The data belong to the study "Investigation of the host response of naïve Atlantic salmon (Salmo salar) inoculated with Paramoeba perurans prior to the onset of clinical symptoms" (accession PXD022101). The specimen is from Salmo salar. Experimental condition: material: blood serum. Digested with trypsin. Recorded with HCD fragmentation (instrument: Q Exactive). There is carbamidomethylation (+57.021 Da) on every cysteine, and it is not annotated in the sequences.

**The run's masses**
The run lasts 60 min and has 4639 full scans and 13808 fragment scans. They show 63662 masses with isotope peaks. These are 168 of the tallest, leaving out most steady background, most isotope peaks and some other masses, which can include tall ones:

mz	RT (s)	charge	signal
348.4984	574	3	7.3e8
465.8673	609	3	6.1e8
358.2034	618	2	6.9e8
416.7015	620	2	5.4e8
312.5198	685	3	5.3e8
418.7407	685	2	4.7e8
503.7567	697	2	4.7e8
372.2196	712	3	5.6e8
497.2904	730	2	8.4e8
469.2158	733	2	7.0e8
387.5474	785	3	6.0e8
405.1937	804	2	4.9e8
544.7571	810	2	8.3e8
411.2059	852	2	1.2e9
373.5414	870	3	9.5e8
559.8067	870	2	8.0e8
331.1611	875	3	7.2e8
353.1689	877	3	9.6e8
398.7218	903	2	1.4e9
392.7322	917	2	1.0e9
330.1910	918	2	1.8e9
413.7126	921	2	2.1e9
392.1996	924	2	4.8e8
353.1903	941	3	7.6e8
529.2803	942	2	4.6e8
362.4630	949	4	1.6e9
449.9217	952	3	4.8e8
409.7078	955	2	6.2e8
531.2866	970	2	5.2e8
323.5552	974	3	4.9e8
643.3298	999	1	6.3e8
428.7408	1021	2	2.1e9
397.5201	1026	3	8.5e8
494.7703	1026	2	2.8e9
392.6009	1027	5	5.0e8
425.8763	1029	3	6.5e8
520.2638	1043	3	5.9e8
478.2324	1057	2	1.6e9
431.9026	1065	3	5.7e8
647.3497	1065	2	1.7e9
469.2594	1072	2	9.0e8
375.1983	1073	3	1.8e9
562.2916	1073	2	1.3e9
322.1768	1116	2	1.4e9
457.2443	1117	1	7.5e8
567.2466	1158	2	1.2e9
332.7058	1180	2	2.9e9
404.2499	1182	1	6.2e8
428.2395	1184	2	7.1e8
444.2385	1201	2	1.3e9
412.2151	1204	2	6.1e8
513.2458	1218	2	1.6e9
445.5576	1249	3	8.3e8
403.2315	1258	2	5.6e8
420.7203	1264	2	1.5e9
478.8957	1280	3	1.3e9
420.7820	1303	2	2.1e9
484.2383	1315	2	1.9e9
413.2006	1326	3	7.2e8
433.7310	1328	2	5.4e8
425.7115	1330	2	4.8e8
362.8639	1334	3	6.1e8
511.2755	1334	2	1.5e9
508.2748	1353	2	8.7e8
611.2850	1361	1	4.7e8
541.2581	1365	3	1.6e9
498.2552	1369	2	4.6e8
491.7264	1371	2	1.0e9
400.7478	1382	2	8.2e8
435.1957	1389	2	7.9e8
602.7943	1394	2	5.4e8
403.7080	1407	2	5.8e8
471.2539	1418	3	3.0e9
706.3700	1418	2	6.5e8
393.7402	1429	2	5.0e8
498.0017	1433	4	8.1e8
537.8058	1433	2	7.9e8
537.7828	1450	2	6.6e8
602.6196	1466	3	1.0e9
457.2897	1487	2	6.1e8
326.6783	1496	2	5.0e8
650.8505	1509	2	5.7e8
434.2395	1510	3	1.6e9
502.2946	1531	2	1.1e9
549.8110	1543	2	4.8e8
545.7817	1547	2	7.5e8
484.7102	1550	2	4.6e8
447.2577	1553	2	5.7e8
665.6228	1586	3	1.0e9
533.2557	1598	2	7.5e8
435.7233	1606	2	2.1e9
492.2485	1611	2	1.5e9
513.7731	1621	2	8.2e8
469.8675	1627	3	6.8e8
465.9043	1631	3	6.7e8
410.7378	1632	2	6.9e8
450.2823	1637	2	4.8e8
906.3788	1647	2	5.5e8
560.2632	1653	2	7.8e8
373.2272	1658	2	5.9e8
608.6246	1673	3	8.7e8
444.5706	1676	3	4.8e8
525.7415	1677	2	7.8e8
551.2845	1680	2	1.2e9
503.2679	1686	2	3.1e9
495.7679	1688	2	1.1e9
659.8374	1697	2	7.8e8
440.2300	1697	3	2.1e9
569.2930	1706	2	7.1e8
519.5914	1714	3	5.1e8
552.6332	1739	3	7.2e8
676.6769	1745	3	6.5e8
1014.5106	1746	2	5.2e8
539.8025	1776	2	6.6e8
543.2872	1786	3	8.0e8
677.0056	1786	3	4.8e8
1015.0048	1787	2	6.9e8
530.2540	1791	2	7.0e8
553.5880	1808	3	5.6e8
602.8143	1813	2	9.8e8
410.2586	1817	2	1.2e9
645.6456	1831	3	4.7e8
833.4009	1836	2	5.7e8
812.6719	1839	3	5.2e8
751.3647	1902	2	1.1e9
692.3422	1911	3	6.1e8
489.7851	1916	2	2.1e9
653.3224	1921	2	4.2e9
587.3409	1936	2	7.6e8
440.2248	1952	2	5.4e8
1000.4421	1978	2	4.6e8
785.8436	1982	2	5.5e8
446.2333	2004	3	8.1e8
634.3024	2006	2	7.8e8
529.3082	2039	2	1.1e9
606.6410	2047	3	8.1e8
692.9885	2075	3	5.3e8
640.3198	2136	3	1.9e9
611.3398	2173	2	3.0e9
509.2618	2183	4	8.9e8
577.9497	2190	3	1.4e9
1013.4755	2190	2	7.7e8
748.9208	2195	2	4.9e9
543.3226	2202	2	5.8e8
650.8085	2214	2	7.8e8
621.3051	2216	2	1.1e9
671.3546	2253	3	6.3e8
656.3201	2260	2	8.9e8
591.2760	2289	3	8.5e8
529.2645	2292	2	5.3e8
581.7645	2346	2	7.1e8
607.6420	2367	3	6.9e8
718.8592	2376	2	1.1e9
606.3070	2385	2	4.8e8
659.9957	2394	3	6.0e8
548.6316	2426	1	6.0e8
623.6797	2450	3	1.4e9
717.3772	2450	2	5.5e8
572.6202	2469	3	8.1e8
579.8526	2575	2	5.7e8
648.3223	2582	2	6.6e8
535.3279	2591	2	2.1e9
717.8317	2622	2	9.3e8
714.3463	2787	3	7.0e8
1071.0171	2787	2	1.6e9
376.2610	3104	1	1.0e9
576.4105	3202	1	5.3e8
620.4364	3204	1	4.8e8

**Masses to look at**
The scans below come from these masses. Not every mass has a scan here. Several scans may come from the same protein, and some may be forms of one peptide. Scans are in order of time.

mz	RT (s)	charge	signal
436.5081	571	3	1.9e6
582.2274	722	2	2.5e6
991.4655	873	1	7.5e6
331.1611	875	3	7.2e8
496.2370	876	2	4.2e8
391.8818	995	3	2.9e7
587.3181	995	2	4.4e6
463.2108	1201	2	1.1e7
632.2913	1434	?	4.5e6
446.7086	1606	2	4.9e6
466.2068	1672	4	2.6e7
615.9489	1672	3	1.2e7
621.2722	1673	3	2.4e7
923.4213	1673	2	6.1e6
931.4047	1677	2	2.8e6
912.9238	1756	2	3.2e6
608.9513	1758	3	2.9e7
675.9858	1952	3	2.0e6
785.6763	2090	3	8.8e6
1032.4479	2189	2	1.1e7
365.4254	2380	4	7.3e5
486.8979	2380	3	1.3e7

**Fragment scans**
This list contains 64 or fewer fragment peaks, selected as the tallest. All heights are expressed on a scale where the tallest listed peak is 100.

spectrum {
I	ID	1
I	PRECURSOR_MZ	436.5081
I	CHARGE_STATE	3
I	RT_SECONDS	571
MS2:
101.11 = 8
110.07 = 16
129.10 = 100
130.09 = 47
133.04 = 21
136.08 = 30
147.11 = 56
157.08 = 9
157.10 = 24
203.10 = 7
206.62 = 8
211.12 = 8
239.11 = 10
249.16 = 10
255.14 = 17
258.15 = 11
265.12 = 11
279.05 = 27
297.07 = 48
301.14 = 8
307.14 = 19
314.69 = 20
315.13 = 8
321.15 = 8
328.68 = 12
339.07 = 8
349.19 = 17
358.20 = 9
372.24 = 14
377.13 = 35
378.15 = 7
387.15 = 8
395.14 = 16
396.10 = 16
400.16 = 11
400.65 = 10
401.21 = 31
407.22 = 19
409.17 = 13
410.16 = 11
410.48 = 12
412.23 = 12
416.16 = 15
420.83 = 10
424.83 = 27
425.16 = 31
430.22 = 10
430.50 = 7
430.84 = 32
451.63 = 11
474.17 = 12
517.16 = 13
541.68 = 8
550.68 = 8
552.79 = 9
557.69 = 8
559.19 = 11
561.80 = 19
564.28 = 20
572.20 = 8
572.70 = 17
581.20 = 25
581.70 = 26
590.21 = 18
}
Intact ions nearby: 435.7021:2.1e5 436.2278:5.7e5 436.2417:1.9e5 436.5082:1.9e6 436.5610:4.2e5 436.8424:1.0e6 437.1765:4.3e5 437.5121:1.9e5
Peptide matches:
1) KCSDSTSDLEK, carrying a calcium ion in place of two protons (+37.947 Da) at an undetermined site (confidence 35%)
Protein: Serotransferrin-1 (tf1, P80426) (or a close relative), if the peptide is right
Ion assignments: y1-H2O = 129.10; y1 = 147.11; y1-NH3 = 130.09; precursor-NH3^3 = 430.84; b10^2 13C = 581.70; b10^2 = 581.20; immonium C(cam) = 133.04; y10^2 = 590.21; b10-NH3^2 = 572.70; y7^2 = 409.17; b4-NH3 = 474.17; y2-H2O = 258.15; b8-NH3^2 = 451.63; y7-H2O^2 = 400.16; y7-NH3^2 = 400.65; b10-H2O^2 = 572.20; y5^2 = 315.13; a1 = 101.11; precursor-H2O^3 = 430.50

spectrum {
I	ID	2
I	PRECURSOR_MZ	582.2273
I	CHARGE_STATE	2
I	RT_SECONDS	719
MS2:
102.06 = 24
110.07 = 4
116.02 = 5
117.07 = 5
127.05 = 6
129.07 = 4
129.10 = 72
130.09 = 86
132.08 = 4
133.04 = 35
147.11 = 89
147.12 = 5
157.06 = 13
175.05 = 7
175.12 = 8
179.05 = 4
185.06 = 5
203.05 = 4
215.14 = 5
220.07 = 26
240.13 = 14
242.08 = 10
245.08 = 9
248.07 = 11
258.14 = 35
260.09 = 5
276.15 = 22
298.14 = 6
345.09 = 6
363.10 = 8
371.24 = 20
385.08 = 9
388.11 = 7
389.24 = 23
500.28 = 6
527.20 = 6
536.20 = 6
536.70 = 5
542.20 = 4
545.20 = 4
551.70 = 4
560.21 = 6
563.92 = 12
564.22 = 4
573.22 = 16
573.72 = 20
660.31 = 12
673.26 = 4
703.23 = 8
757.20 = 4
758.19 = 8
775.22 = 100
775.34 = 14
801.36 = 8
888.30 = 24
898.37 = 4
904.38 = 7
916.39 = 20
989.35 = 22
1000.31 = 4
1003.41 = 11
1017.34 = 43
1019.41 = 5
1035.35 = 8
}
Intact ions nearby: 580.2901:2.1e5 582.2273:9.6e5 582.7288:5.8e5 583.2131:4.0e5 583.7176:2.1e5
Peptide matches:
1) CSDSTSDLEK plus a sodium ion in place of a proton (+21.982 Da), site not determined (confidence 90%)
Protein: Serotransferrin-1 (tf1, P80426) (or a close relative)
Ion assignments: b7 = 775.22; y1 = 147.11; y1-NH3 = 130.09; y1-H2O = 129.10; b9 = 1017.34; y2-H2O = 258.14; a1 = 133.04; a2 = 220.07; immonium E = 102.06; b8 = 888.30; y3 = 389.24; y2 = 276.15; a9 = 989.35; y8 = 916.39; precursor-NH3^2 = 573.72; precursor-H2O^2 = 573.22; b2 = 248.07; y9 = 1003.41; b3 = 385.08; y8-H2O = 898.37; b7-H2O = 757.20

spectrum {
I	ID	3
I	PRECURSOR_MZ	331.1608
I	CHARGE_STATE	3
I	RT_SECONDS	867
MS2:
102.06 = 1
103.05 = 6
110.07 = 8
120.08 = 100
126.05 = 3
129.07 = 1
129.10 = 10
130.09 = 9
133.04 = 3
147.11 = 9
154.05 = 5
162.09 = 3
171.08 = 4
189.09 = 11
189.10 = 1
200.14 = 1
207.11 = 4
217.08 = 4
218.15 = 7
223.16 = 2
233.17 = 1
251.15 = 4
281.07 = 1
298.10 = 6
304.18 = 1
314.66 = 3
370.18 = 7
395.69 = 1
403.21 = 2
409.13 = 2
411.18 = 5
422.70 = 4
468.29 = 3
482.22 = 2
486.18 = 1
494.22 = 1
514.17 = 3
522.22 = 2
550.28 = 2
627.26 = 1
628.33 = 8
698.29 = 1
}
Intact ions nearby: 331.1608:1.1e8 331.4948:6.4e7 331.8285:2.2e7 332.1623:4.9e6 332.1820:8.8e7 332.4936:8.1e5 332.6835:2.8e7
Peptide matches:
1) FSECHLAK (confidence 99%)
Protein: Serotransferrin-1 (tf1, P80426) (or a close relative)
Ion assignments: immonium F = 120.08; internal SE-CO = 189.09; y1-H2O = 129.10; y1 = 147.11; y1-NH3 = 130.09; y5 = 628.33; immonium H = 110.07; y2 = 218.15; y6-H2O^2 = 370.18; internal CH = 298.10; internal CHL = 411.18; internal SE = 217.08; a2 = 207.11; y7^2 = 422.70; internal HL = 251.15; y5^2 = 314.66; internal SECH = 514.17; immonium C(cam) = 133.04; y4 = 468.29; internal CHLA = 482.22; internal HL-CO = 223.16; immonium E = 102.06; y2-H2O = 200.14

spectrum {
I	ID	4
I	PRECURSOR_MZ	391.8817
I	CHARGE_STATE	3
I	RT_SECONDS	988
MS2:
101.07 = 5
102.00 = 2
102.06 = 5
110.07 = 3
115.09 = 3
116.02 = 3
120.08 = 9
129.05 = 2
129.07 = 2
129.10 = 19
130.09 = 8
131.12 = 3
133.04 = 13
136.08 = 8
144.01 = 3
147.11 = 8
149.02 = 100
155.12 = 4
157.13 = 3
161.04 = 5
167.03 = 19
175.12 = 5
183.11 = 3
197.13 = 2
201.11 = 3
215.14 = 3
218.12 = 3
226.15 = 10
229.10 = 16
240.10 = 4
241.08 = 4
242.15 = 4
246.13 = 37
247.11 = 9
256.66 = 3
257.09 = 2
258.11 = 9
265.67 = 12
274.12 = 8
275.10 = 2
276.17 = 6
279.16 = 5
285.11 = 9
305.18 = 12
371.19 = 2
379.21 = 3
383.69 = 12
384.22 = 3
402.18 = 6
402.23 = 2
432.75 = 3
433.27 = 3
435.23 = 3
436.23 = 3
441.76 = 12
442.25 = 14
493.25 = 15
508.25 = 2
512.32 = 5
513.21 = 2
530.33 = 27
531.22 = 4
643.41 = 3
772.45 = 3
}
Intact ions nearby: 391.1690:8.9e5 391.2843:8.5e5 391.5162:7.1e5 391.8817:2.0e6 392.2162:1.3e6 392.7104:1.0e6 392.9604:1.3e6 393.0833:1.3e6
Peptide matches:
1) CLQEIPKGTK (confidence 99%)
Protein: Serotransferrin-1 (tf1, P80426) (or a close relative)
Ion assignments: a2 = 246.13; y5 = 530.33; y1-H2O = 129.10; y8-NH3^2 = 442.25; a1 = 133.04; y5^2 = 265.67; y8-H2O^2 = 441.76; y3 = 305.18; y1-NH3 = 130.09; y1 = 147.11; b2 = 274.12; b3 = 402.18; immonium Q = 101.07; y5-H2O = 512.32; immonium E = 102.06; b4 = 531.22; y6 = 643.41; b7^2 = 435.23; y4 = 433.27; internal PKGT = 384.22; y7 = 772.45; y5-H2O^2 = 256.66; b4-H2O = 513.21; internal LQE = 371.19

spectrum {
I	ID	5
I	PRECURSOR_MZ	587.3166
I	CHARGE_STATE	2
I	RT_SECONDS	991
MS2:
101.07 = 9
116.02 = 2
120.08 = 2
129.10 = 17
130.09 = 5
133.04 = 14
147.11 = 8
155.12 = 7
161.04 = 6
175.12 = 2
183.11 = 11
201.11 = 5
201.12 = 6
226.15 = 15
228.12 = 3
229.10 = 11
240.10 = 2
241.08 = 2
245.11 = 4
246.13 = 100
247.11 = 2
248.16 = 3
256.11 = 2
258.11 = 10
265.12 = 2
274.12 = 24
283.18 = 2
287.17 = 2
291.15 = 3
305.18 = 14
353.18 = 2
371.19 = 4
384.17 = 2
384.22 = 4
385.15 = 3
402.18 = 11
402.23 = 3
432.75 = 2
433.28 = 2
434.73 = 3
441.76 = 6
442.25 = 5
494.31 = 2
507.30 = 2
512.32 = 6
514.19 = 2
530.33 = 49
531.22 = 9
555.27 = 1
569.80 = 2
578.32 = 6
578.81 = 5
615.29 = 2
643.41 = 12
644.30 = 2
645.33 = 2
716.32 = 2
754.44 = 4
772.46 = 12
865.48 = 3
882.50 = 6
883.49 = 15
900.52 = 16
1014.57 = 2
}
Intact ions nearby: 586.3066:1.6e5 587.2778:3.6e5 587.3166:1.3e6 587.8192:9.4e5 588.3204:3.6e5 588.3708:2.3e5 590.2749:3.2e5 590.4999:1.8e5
The same neutral mass as scan 4, at another charge and at about the same time. The peaks in common include scan 4's b3, b4, y1, y3, y4, y5, y6 and y7.
Peptide matches:
1) CLQEIPKGTK (confidence 99%)
Protein: Serotransferrin-1 (tf1, P80426) (or a close relative)
Ion assignments: a2 = 246.13; y5 = 530.33; b2 = 274.12; y1-H2O = 129.10; y8 = 900.52; internal PK = 226.15; y8-NH3 = 883.49; y3 = 305.18; a1 = 133.04; y7 = 772.46; y6 = 643.41; b3 = 402.18; internal QE = 258.11; immonium Q = 101.07; b4 = 531.22; y1 = 147.11; y5-H2O = 512.32; precursor-H2O^2 = 578.32; y8-H2O^2 = 441.76; y8-H2O = 882.50; y8-NH3^2 = 442.25; y1-NH3 = 130.09; precursor-NH3^2 = 578.81; internal PKGT = 384.22; y7-H2O = 754.44; internal LQE = 371.19; b3-NH3 = 385.15; y2 = 248.16; internal PKG = 283.18; internal LQE-H2O = 353.18; b4-NH3 = 514.19; internal QE-H2O = 240.10; b3-H2O = 384.17; y4 = 433.28; b2-H2O = 256.11; y9^2 = 507.30; y3-H2O = 287.17; b5 = 644.30

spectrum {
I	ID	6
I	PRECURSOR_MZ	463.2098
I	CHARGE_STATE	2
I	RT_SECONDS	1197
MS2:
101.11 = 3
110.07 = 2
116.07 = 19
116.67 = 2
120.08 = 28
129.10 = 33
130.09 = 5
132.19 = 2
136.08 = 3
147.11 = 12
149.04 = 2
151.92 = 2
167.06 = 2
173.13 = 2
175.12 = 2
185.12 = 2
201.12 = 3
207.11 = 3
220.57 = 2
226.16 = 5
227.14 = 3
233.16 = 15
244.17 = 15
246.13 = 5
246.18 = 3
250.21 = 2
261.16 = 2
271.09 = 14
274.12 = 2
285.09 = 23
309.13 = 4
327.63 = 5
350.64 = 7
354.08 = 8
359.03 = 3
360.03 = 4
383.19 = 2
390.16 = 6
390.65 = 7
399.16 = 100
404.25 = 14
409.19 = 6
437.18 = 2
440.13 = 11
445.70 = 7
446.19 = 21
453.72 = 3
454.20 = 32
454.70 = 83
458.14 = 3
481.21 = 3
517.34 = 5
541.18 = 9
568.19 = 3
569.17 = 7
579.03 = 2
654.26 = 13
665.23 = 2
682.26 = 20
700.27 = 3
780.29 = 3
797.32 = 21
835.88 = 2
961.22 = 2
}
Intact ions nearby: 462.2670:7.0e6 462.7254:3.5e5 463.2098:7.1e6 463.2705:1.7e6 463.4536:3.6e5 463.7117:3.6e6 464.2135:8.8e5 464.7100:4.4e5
Against scan 5, this peptide measures about 248.21 Da lighter. Shared peaks include scan 5's b2 and y1. Shifted by that mass, divided by the ion's charge: scan 5's y9^2 to 383.19 (y6^2 here).
Peptide matches:
1) CLQEIPK and a calcium ion in place of two protons (+37.947 Da), position not fixed by the fragments (confidence 75%)
Protein: Serotransferrin-1 (tf1, P80426) (or a close relative), if the peptide is right
Ion assignments: precursor-NH3^2 = 454.70; y1-H2O = 129.10; precursor-H2O^2 = 454.20; b5 = 682.26; y2 = 244.17; a5 = 654.26; y1 = 147.11; a4 = 541.18; b4 = 569.17; y2-H2O = 226.16; y1-NH3 = 130.09; a2 = 246.13; y2-NH3 = 227.14; immonium K = 101.11; b5-NH3 = 665.23; y6^2 = 383.19; b2 = 274.12

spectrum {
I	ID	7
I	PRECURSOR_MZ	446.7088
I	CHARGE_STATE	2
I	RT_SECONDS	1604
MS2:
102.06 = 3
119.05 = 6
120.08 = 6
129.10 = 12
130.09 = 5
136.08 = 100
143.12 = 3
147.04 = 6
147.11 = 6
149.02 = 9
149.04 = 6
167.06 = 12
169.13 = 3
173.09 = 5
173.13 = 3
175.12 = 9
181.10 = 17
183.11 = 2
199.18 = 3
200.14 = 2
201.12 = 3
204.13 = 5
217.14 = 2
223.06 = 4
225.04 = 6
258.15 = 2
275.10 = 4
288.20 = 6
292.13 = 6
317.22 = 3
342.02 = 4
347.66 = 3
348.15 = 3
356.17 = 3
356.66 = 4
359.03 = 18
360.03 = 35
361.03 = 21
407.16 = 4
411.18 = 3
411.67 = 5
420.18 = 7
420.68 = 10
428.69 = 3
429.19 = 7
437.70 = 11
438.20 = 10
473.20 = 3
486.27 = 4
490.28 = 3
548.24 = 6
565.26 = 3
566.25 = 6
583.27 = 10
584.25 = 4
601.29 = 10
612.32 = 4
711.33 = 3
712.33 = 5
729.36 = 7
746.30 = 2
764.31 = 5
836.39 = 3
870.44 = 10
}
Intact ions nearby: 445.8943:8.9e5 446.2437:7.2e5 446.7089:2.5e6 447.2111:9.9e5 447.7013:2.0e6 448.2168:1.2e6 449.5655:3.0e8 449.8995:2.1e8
Peptide matches: no confident match

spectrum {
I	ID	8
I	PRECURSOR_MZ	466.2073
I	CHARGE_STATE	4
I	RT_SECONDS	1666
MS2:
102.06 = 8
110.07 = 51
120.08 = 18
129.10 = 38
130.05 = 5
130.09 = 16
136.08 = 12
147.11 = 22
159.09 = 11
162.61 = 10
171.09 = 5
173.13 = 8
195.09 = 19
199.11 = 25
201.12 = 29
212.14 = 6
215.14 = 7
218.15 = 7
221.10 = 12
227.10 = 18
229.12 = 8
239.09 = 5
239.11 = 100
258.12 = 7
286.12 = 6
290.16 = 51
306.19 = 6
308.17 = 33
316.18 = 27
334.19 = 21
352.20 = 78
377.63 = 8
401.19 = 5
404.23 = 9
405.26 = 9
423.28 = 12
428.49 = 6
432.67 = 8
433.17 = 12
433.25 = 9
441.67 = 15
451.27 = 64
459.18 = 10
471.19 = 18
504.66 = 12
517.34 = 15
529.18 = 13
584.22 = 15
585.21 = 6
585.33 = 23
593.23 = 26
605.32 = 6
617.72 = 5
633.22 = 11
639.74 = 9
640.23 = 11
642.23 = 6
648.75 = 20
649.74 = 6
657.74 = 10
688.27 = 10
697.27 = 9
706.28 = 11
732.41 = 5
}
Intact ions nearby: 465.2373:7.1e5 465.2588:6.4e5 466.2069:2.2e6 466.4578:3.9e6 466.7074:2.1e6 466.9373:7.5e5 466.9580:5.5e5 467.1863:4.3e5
Peptide matches:
1) HTIVPESTDGNGPDWAK + a potassium ion in place of a proton (+37.956 Da) (site open) (confidence 90%)
Protein: Serotransferrin-1 (tf1, P80426) (or a close relative)
Ion assignments: b2 = 239.11; b3 = 352.20; b4 = 451.27; immonium H = 110.07; y1-H2O = 129.10; y2-NH3 = 201.12; y11^2 = 593.23; internal PE-CO = 199.11; y1 = 147.11; b3-H2O = 334.19; y12-H2O^2 = 648.75; internal PE = 227.10; y1-NH3 = 130.09; y11-H2O^2 = 584.22; y8^2 = 441.67; b2-H2O = 221.10; y8-NH3^2 = 433.17; immonium W = 159.09; y13^2 = 706.28; y12^2 = 657.74; y3 = 404.23; b4-H2O = 433.25; y13-H2O^2 = 697.27; immonium E = 102.06; y8-H2O^2 = 432.67; y2 = 218.15; internal WA = 258.12; internal TI = 215.14

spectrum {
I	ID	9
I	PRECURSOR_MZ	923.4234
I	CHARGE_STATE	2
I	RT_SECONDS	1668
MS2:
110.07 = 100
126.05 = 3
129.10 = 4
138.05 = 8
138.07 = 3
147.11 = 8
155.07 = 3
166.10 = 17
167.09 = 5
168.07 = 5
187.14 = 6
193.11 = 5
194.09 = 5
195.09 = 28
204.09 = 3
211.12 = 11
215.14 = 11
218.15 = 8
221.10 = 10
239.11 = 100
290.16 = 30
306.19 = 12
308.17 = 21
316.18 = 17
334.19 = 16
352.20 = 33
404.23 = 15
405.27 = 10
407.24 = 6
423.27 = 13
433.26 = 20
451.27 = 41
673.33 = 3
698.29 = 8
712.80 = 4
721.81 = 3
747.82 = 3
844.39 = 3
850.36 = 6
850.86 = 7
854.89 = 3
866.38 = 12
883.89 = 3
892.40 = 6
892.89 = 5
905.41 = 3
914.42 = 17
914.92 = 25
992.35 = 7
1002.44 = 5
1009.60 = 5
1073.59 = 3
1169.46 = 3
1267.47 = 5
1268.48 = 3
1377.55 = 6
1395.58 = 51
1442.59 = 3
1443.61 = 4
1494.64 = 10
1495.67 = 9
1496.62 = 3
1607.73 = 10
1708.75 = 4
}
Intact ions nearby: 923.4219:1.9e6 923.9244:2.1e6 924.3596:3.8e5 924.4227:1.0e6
Against scan 8, this peptide measures about 15.97 Da lighter. Shared peaks include scan 8's b2, b3, b4, y1, y2 and y3. Shifted by that mass, divided by the ion's charge: scan 8's y13^2 to 698.29.
Peptide matches:
1) HTIVPESTDGNGPDWAK + a sodium ion in place of a proton (+21.982 Da) (site open) (confidence 90%)
Protein: Serotransferrin-1 (tf1, P80426) (or a close relative)
Ion assignments: b2 = 239.11; immonium H = 110.07; y13 = 1395.58; b4 = 451.27; b3 = 352.20; precursor-NH3^2 = 914.92; b4-H2O = 433.26; precursor-H2O^2 = 914.42; b3-H2O = 334.19; y3 = 404.23; a4 = 423.27; a2 = 211.12; internal TI = 215.14; y14 = 1494.64; b2-H2O = 221.10; y15 = 1607.73; y1 = 147.11; y2 = 218.15; y13^2 = 698.29; b16^2 13C = 850.86; y13-H2O = 1377.55; internal TI-CO = 187.14; b16^2 = 850.36; b9 = 1002.44; y16 = 1708.75; y1-H2O = 129.10; b14-H2O^2 = 712.80; y16^2 = 854.89; b14^2 = 721.81; y14^2 = 747.82; y6 = 673.33; b14 = 1442.59; y8 = 844.39

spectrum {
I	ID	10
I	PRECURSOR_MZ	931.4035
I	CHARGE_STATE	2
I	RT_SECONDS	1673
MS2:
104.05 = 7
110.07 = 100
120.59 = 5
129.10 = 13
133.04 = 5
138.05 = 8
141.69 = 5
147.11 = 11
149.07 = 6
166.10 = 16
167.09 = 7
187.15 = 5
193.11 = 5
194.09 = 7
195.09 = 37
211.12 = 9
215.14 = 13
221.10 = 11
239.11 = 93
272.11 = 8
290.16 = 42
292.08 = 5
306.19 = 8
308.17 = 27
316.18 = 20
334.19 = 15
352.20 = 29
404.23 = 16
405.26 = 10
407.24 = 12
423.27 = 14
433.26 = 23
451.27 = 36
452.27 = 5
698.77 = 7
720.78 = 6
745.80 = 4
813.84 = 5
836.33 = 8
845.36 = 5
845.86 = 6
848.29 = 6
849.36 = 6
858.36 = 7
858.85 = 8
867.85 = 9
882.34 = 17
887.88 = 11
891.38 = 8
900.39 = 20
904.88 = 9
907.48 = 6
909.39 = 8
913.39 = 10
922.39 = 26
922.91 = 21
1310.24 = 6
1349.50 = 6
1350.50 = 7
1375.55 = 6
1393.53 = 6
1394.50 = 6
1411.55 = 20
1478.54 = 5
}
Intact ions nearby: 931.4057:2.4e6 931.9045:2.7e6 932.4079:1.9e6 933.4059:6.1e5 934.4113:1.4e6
Peptide matches:
1) HTIVPESTDGNGPDWAK, carrying a calcium ion in place of two protons (+37.947 Da) at an undetermined site (confidence 40%)
Protein: Serotransferrin-1 (tf1, P80426) (or a close relative), if the peptide is right
Ion assignments: immonium H = 110.07; b2 = 239.11; b4 = 451.27; b3 = 352.20; precursor-H2O^2 = 922.39; b4-H2O = 433.26; y13 = 1411.55; y8 = 882.34; y3 = 404.23; b3-H2O = 334.19; a4 = 423.27; internal TI = 215.14; y1-H2O = 129.10; b2-H2O = 221.10; y1 = 147.11; a2 = 211.12; b16^2 = 858.36; y13-NH3 = 1394.50; y13-H2O = 1393.53; b16-H2O^2 = 849.36; b14-H2O^2 = 720.78; b15-H2O^2 = 813.84; internal TI-CO = 187.15

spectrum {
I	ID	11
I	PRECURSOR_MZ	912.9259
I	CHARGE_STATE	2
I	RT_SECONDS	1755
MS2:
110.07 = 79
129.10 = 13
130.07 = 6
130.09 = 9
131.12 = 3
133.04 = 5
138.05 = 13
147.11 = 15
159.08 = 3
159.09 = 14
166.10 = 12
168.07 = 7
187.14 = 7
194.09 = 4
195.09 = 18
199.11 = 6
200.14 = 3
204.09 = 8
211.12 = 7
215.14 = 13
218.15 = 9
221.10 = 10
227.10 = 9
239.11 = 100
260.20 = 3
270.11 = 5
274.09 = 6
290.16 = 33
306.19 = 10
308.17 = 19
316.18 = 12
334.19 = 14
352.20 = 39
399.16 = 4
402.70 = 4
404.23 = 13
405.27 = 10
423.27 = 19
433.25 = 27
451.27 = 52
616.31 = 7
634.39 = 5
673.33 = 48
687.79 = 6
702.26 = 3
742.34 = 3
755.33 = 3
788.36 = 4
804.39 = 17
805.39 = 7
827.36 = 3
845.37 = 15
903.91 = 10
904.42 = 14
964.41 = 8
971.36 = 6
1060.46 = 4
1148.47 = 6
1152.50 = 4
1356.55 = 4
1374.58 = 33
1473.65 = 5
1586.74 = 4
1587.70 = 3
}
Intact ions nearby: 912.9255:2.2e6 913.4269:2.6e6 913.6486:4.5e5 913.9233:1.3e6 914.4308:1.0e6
Compared with scan 9, this peptide measures about 21.00 Da lighter. Shared peaks include that scan's b2, b3, b4, y1, y2, y3 and y6. Moved by the same mass, divided by the ion's charge: that scan's y13 to 1374.58, y13^2 to 687.79, y14 to 1473.65, y15 to 1586.74.
Peptide matches:
1) HTIVPESTDGN(deam)GPDWAK (confidence 99%)
Protein: Serotransferrin-1 (tf1, P80426) (or a close relative)
Ion assignments: b2 = 239.11; immonium H = 110.07; b4 = 451.27; y6 = 673.33; b3 = 352.20; y13 = 1374.58; b4-H2O = 433.25; a4 = 423.27; y1 = 147.11; y8 = 845.37; immonium W = 159.09; b3-H2O = 334.19; y1-H2O = 129.10; internal TI = 215.14; y3 = 404.23; b2-H2O = 221.10; precursor-H2O^2 = 903.91; y1-NH3 = 130.09; y2 = 218.15; internal PE = 227.10; a2 = 211.12; internal TI-CO = 187.14; y5 = 616.31; internal PE-CO = 199.11; y11 = 1148.47; y13^2 = 687.79; internal N(deam)GP = 270.11; y14 = 1473.65; y7 = 788.36; y13-H2O = 1356.55; internal PDW = 399.16; y15 = 1586.74; y2-H2O = 200.14

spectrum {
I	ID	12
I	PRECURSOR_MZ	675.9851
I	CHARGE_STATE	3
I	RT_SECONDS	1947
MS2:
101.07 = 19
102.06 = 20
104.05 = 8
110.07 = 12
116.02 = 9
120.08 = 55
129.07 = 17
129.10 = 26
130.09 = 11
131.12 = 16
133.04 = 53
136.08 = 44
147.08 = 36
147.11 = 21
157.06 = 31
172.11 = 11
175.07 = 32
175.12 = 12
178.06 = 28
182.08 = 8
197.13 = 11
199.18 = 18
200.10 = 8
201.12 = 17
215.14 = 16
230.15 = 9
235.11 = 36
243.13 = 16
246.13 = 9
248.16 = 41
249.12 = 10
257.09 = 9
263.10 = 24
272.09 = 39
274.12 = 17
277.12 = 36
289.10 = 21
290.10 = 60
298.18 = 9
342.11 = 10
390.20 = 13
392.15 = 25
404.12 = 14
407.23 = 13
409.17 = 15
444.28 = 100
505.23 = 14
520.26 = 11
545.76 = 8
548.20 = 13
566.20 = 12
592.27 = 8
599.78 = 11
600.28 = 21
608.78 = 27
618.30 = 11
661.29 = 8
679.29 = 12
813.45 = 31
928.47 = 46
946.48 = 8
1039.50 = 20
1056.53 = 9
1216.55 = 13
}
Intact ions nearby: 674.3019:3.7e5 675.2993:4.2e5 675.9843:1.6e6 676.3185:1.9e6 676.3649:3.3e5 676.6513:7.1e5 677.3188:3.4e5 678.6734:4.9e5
Peptide matches:
1) SSDFELLCQDGTTQPVTK (confidence 90%)
Protein: Serotransferrin-1 (tf1, P80426) (or a close relative)
Ion assignments: y4 = 444.28; b3 = 290.10; immonium F = 120.08; immonium C(cam) = 133.04; y9-H2O = 928.47; y2 = 248.16; b3-H2O = 272.09; a2 = 147.08; internal FE = 277.12; internal DF-CO = 235.11; b2 = 175.07; b2-H2O = 157.06; y8-H2O = 813.45; y11-H2O^2 = 608.78; y1-H2O = 129.10; internal DFE = 392.15; internal DF = 263.10; internal CQ = 289.10; y1 = 147.11; immonium E = 102.06; immonium Q = 101.07; internal LC = 274.12; internal VT = 201.12; internal EL-CO = 215.14; internal EL = 243.13; internal CQD = 404.12; internal DFEL = 505.23; y11-H2O = 1216.55; internal FEL = 390.20; b5-H2O = 548.20; y8-H2O^2 = 407.23; b5 = 566.20; b6 = 679.29; y1-NH3 = 130.09; internal PV = 197.13; internal FE-CO = 249.12; y10-H2O = 1056.53; y2-H2O = 230.15; internal LC-CO = 246.13; internal PVT = 298.18; y9 = 946.48; b6-H2O = 661.29

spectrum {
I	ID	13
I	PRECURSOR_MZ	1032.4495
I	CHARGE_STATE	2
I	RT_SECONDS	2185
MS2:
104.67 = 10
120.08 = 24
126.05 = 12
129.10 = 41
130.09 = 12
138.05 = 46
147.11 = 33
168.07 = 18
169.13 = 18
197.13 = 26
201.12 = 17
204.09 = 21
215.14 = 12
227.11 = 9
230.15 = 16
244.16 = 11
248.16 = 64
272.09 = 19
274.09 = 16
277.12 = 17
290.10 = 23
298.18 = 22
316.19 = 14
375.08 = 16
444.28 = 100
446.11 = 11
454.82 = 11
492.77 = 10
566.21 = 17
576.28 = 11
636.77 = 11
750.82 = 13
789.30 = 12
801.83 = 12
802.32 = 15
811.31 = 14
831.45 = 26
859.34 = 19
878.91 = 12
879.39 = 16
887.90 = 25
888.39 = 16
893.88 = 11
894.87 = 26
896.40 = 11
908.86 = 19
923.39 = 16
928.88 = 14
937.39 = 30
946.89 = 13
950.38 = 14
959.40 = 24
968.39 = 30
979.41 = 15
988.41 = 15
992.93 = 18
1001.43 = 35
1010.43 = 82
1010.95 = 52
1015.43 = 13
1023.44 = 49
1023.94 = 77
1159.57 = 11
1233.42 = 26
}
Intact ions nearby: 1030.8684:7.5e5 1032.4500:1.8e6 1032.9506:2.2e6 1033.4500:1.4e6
Peptide matches:
1) SSDFELLCQDGTTQPVTK with a calcium ion in place of two protons (+37.947 Da) (unlocalised) (confidence 40%)
Protein: Serotransferrin-1 (tf1, P80426) (or a close relative), if the peptide is right
Ion assignments: y4 = 444.28; precursor-NH3^2 = 1023.94; y2 = 248.16; precursor-H2O^2 = 1023.44; y1-H2O = 129.10; y1 = 147.11; y8 = 831.45; y15^2 = 887.90; immonium F = 120.08; b3 = 290.10; internal PVT = 298.18; b3-H2O = 272.09; b5 = 566.21; y2-H2O = 230.15; y15-NH3^2 = 879.39; y1-NH3 = 130.09; y15-H2O^2 = 878.91; y11^2 = 636.77

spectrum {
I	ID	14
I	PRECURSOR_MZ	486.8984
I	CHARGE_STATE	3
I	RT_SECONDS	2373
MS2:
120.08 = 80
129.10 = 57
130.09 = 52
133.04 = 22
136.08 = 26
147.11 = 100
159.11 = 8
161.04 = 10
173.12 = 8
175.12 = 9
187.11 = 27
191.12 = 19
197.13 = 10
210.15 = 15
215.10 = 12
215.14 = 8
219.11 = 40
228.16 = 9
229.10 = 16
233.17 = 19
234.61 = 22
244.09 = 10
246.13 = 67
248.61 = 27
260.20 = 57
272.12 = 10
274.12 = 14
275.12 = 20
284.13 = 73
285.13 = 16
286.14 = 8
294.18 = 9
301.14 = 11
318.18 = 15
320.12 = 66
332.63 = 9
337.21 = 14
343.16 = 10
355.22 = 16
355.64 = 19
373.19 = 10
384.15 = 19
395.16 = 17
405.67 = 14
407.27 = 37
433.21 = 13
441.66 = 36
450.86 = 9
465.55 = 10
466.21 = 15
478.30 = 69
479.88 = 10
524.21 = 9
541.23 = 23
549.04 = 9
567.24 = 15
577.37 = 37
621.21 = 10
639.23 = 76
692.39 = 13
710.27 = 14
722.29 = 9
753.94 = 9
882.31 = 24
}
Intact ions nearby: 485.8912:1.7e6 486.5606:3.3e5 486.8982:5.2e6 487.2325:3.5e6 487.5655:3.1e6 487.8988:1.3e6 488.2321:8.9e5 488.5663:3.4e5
Peptide matches:
1) CLVEDAGDVAFIK with a sodium ion in place of a proton (+21.982 Da) (unlocalised) (confidence 90%)
Protein: Serotransferrin-1 (tf1, P80426) (or a close relative)
Ion assignments: y1 = 147.11; immonium F = 120.08; b5 = 639.23; y4 = 478.30; a2 = 246.13; y2 = 260.20; y1-H2O = 129.10; y1-NH3 = 130.09; internal AF = 219.11; y5 = 577.37; y3 = 407.27; internal DV-CO = 187.11; b8 = 882.31; a1 = 133.04; internal AF-CO = 191.12; internal VAF = 318.18; b2 = 274.12; b6 = 710.27; y6 = 692.39; internal DVAF = 433.21; internal DV = 215.10; internal DAG = 244.09; b3 = 373.19; internal GDV = 272.12; internal AGDV = 343.16; b4 = 524.21; internal DVA = 286.14

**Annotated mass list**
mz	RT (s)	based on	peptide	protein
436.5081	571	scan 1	KCSDSTSDLEK with a calcium ion in place of two protons (+37.947 Da); the site is not settled (only a guess)	tf1 (or a close relative), if the peptide is right
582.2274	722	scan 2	CSDSTSDLEK plus a sodium ion in place of a proton (+21.982 Da), site not determined	tf1 (or a close relative)
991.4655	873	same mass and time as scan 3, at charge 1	FSECHLAK	tf1 (or a close relative)
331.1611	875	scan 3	FSECHLAK	tf1 (or a close relative)
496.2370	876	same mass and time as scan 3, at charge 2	FSECHLAK	tf1 (or a close relative)
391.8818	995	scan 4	CLQEIPKGTK	tf1 (or a close relative)
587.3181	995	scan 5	CLQEIPKGTK	tf1 (or a close relative)
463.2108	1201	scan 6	CLQEIPK with a calcium ion in place of two protons (+37.947 Da); the site is not settled (uncertain)	tf1 (or a close relative), if the peptide is right
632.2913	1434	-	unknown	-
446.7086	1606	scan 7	unknown	-
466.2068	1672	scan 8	HTIVPESTDGNGPDWAK and a potassium ion in place of a proton (+37.956 Da), position not fixed by the fragments	tf1 (or a close relative)
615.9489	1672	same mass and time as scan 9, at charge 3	HTIVPESTDGNGPDWAK plus a sodium ion in place of a proton (+21.982 Da), site not determined	tf1 (or a close relative)
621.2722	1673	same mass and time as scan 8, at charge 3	HTIVPESTDGNGPDWAK with a potassium ion in place of a proton (+37.956 Da) (unlocalised)	tf1 (or a close relative)
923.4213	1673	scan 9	HTIVPESTDGNGPDWAK and a sodium ion in place of a proton (+21.982 Da), position not fixed by the fragments	tf1 (or a close relative)
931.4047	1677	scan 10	HTIVPESTDGNGPDWAK, carrying a calcium ion in place of two protons (+37.947 Da) at an undetermined site (only a guess)	tf1 (or a close relative), if the peptide is right
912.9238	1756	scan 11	HTIVPESTDGN(deam)GPDWAK	tf1 (or a close relative)
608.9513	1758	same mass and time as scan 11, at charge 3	HTIVPESTDGN(deam)GPDWAK	tf1 (or a close relative)
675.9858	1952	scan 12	SSDFELLCQDGTTQPVTK	tf1 (or a close relative)
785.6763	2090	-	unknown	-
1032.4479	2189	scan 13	SSDFELLCQDGTTQPVTK with a calcium ion in place of two protons (+37.947 Da); the site is not settled (only a guess)	tf1 (or a close relative), if the peptide is right
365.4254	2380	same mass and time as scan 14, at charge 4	CLVEDAGDVAFIK with a sodium ion in place of a proton (+21.982 Da) (unlocalised)	tf1 (or a close relative)
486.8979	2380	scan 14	CLVEDAGDVAFIK with a sodium ion in place of a proton (+21.982 Da) (unlocalised)	tf1 (or a close relative)

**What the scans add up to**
- Scans 2, 3, 4, 5, 8, 9, 11, 12 and 14: 6 peptides of Serotransferrin-1 (tf1, P80426). These scans cover residues 529-558, 562-587, 642-651 and 670-679 of its 690 residues. Each could also come from a close relative. Scans 1, 6, 10 and 13 may belong here too.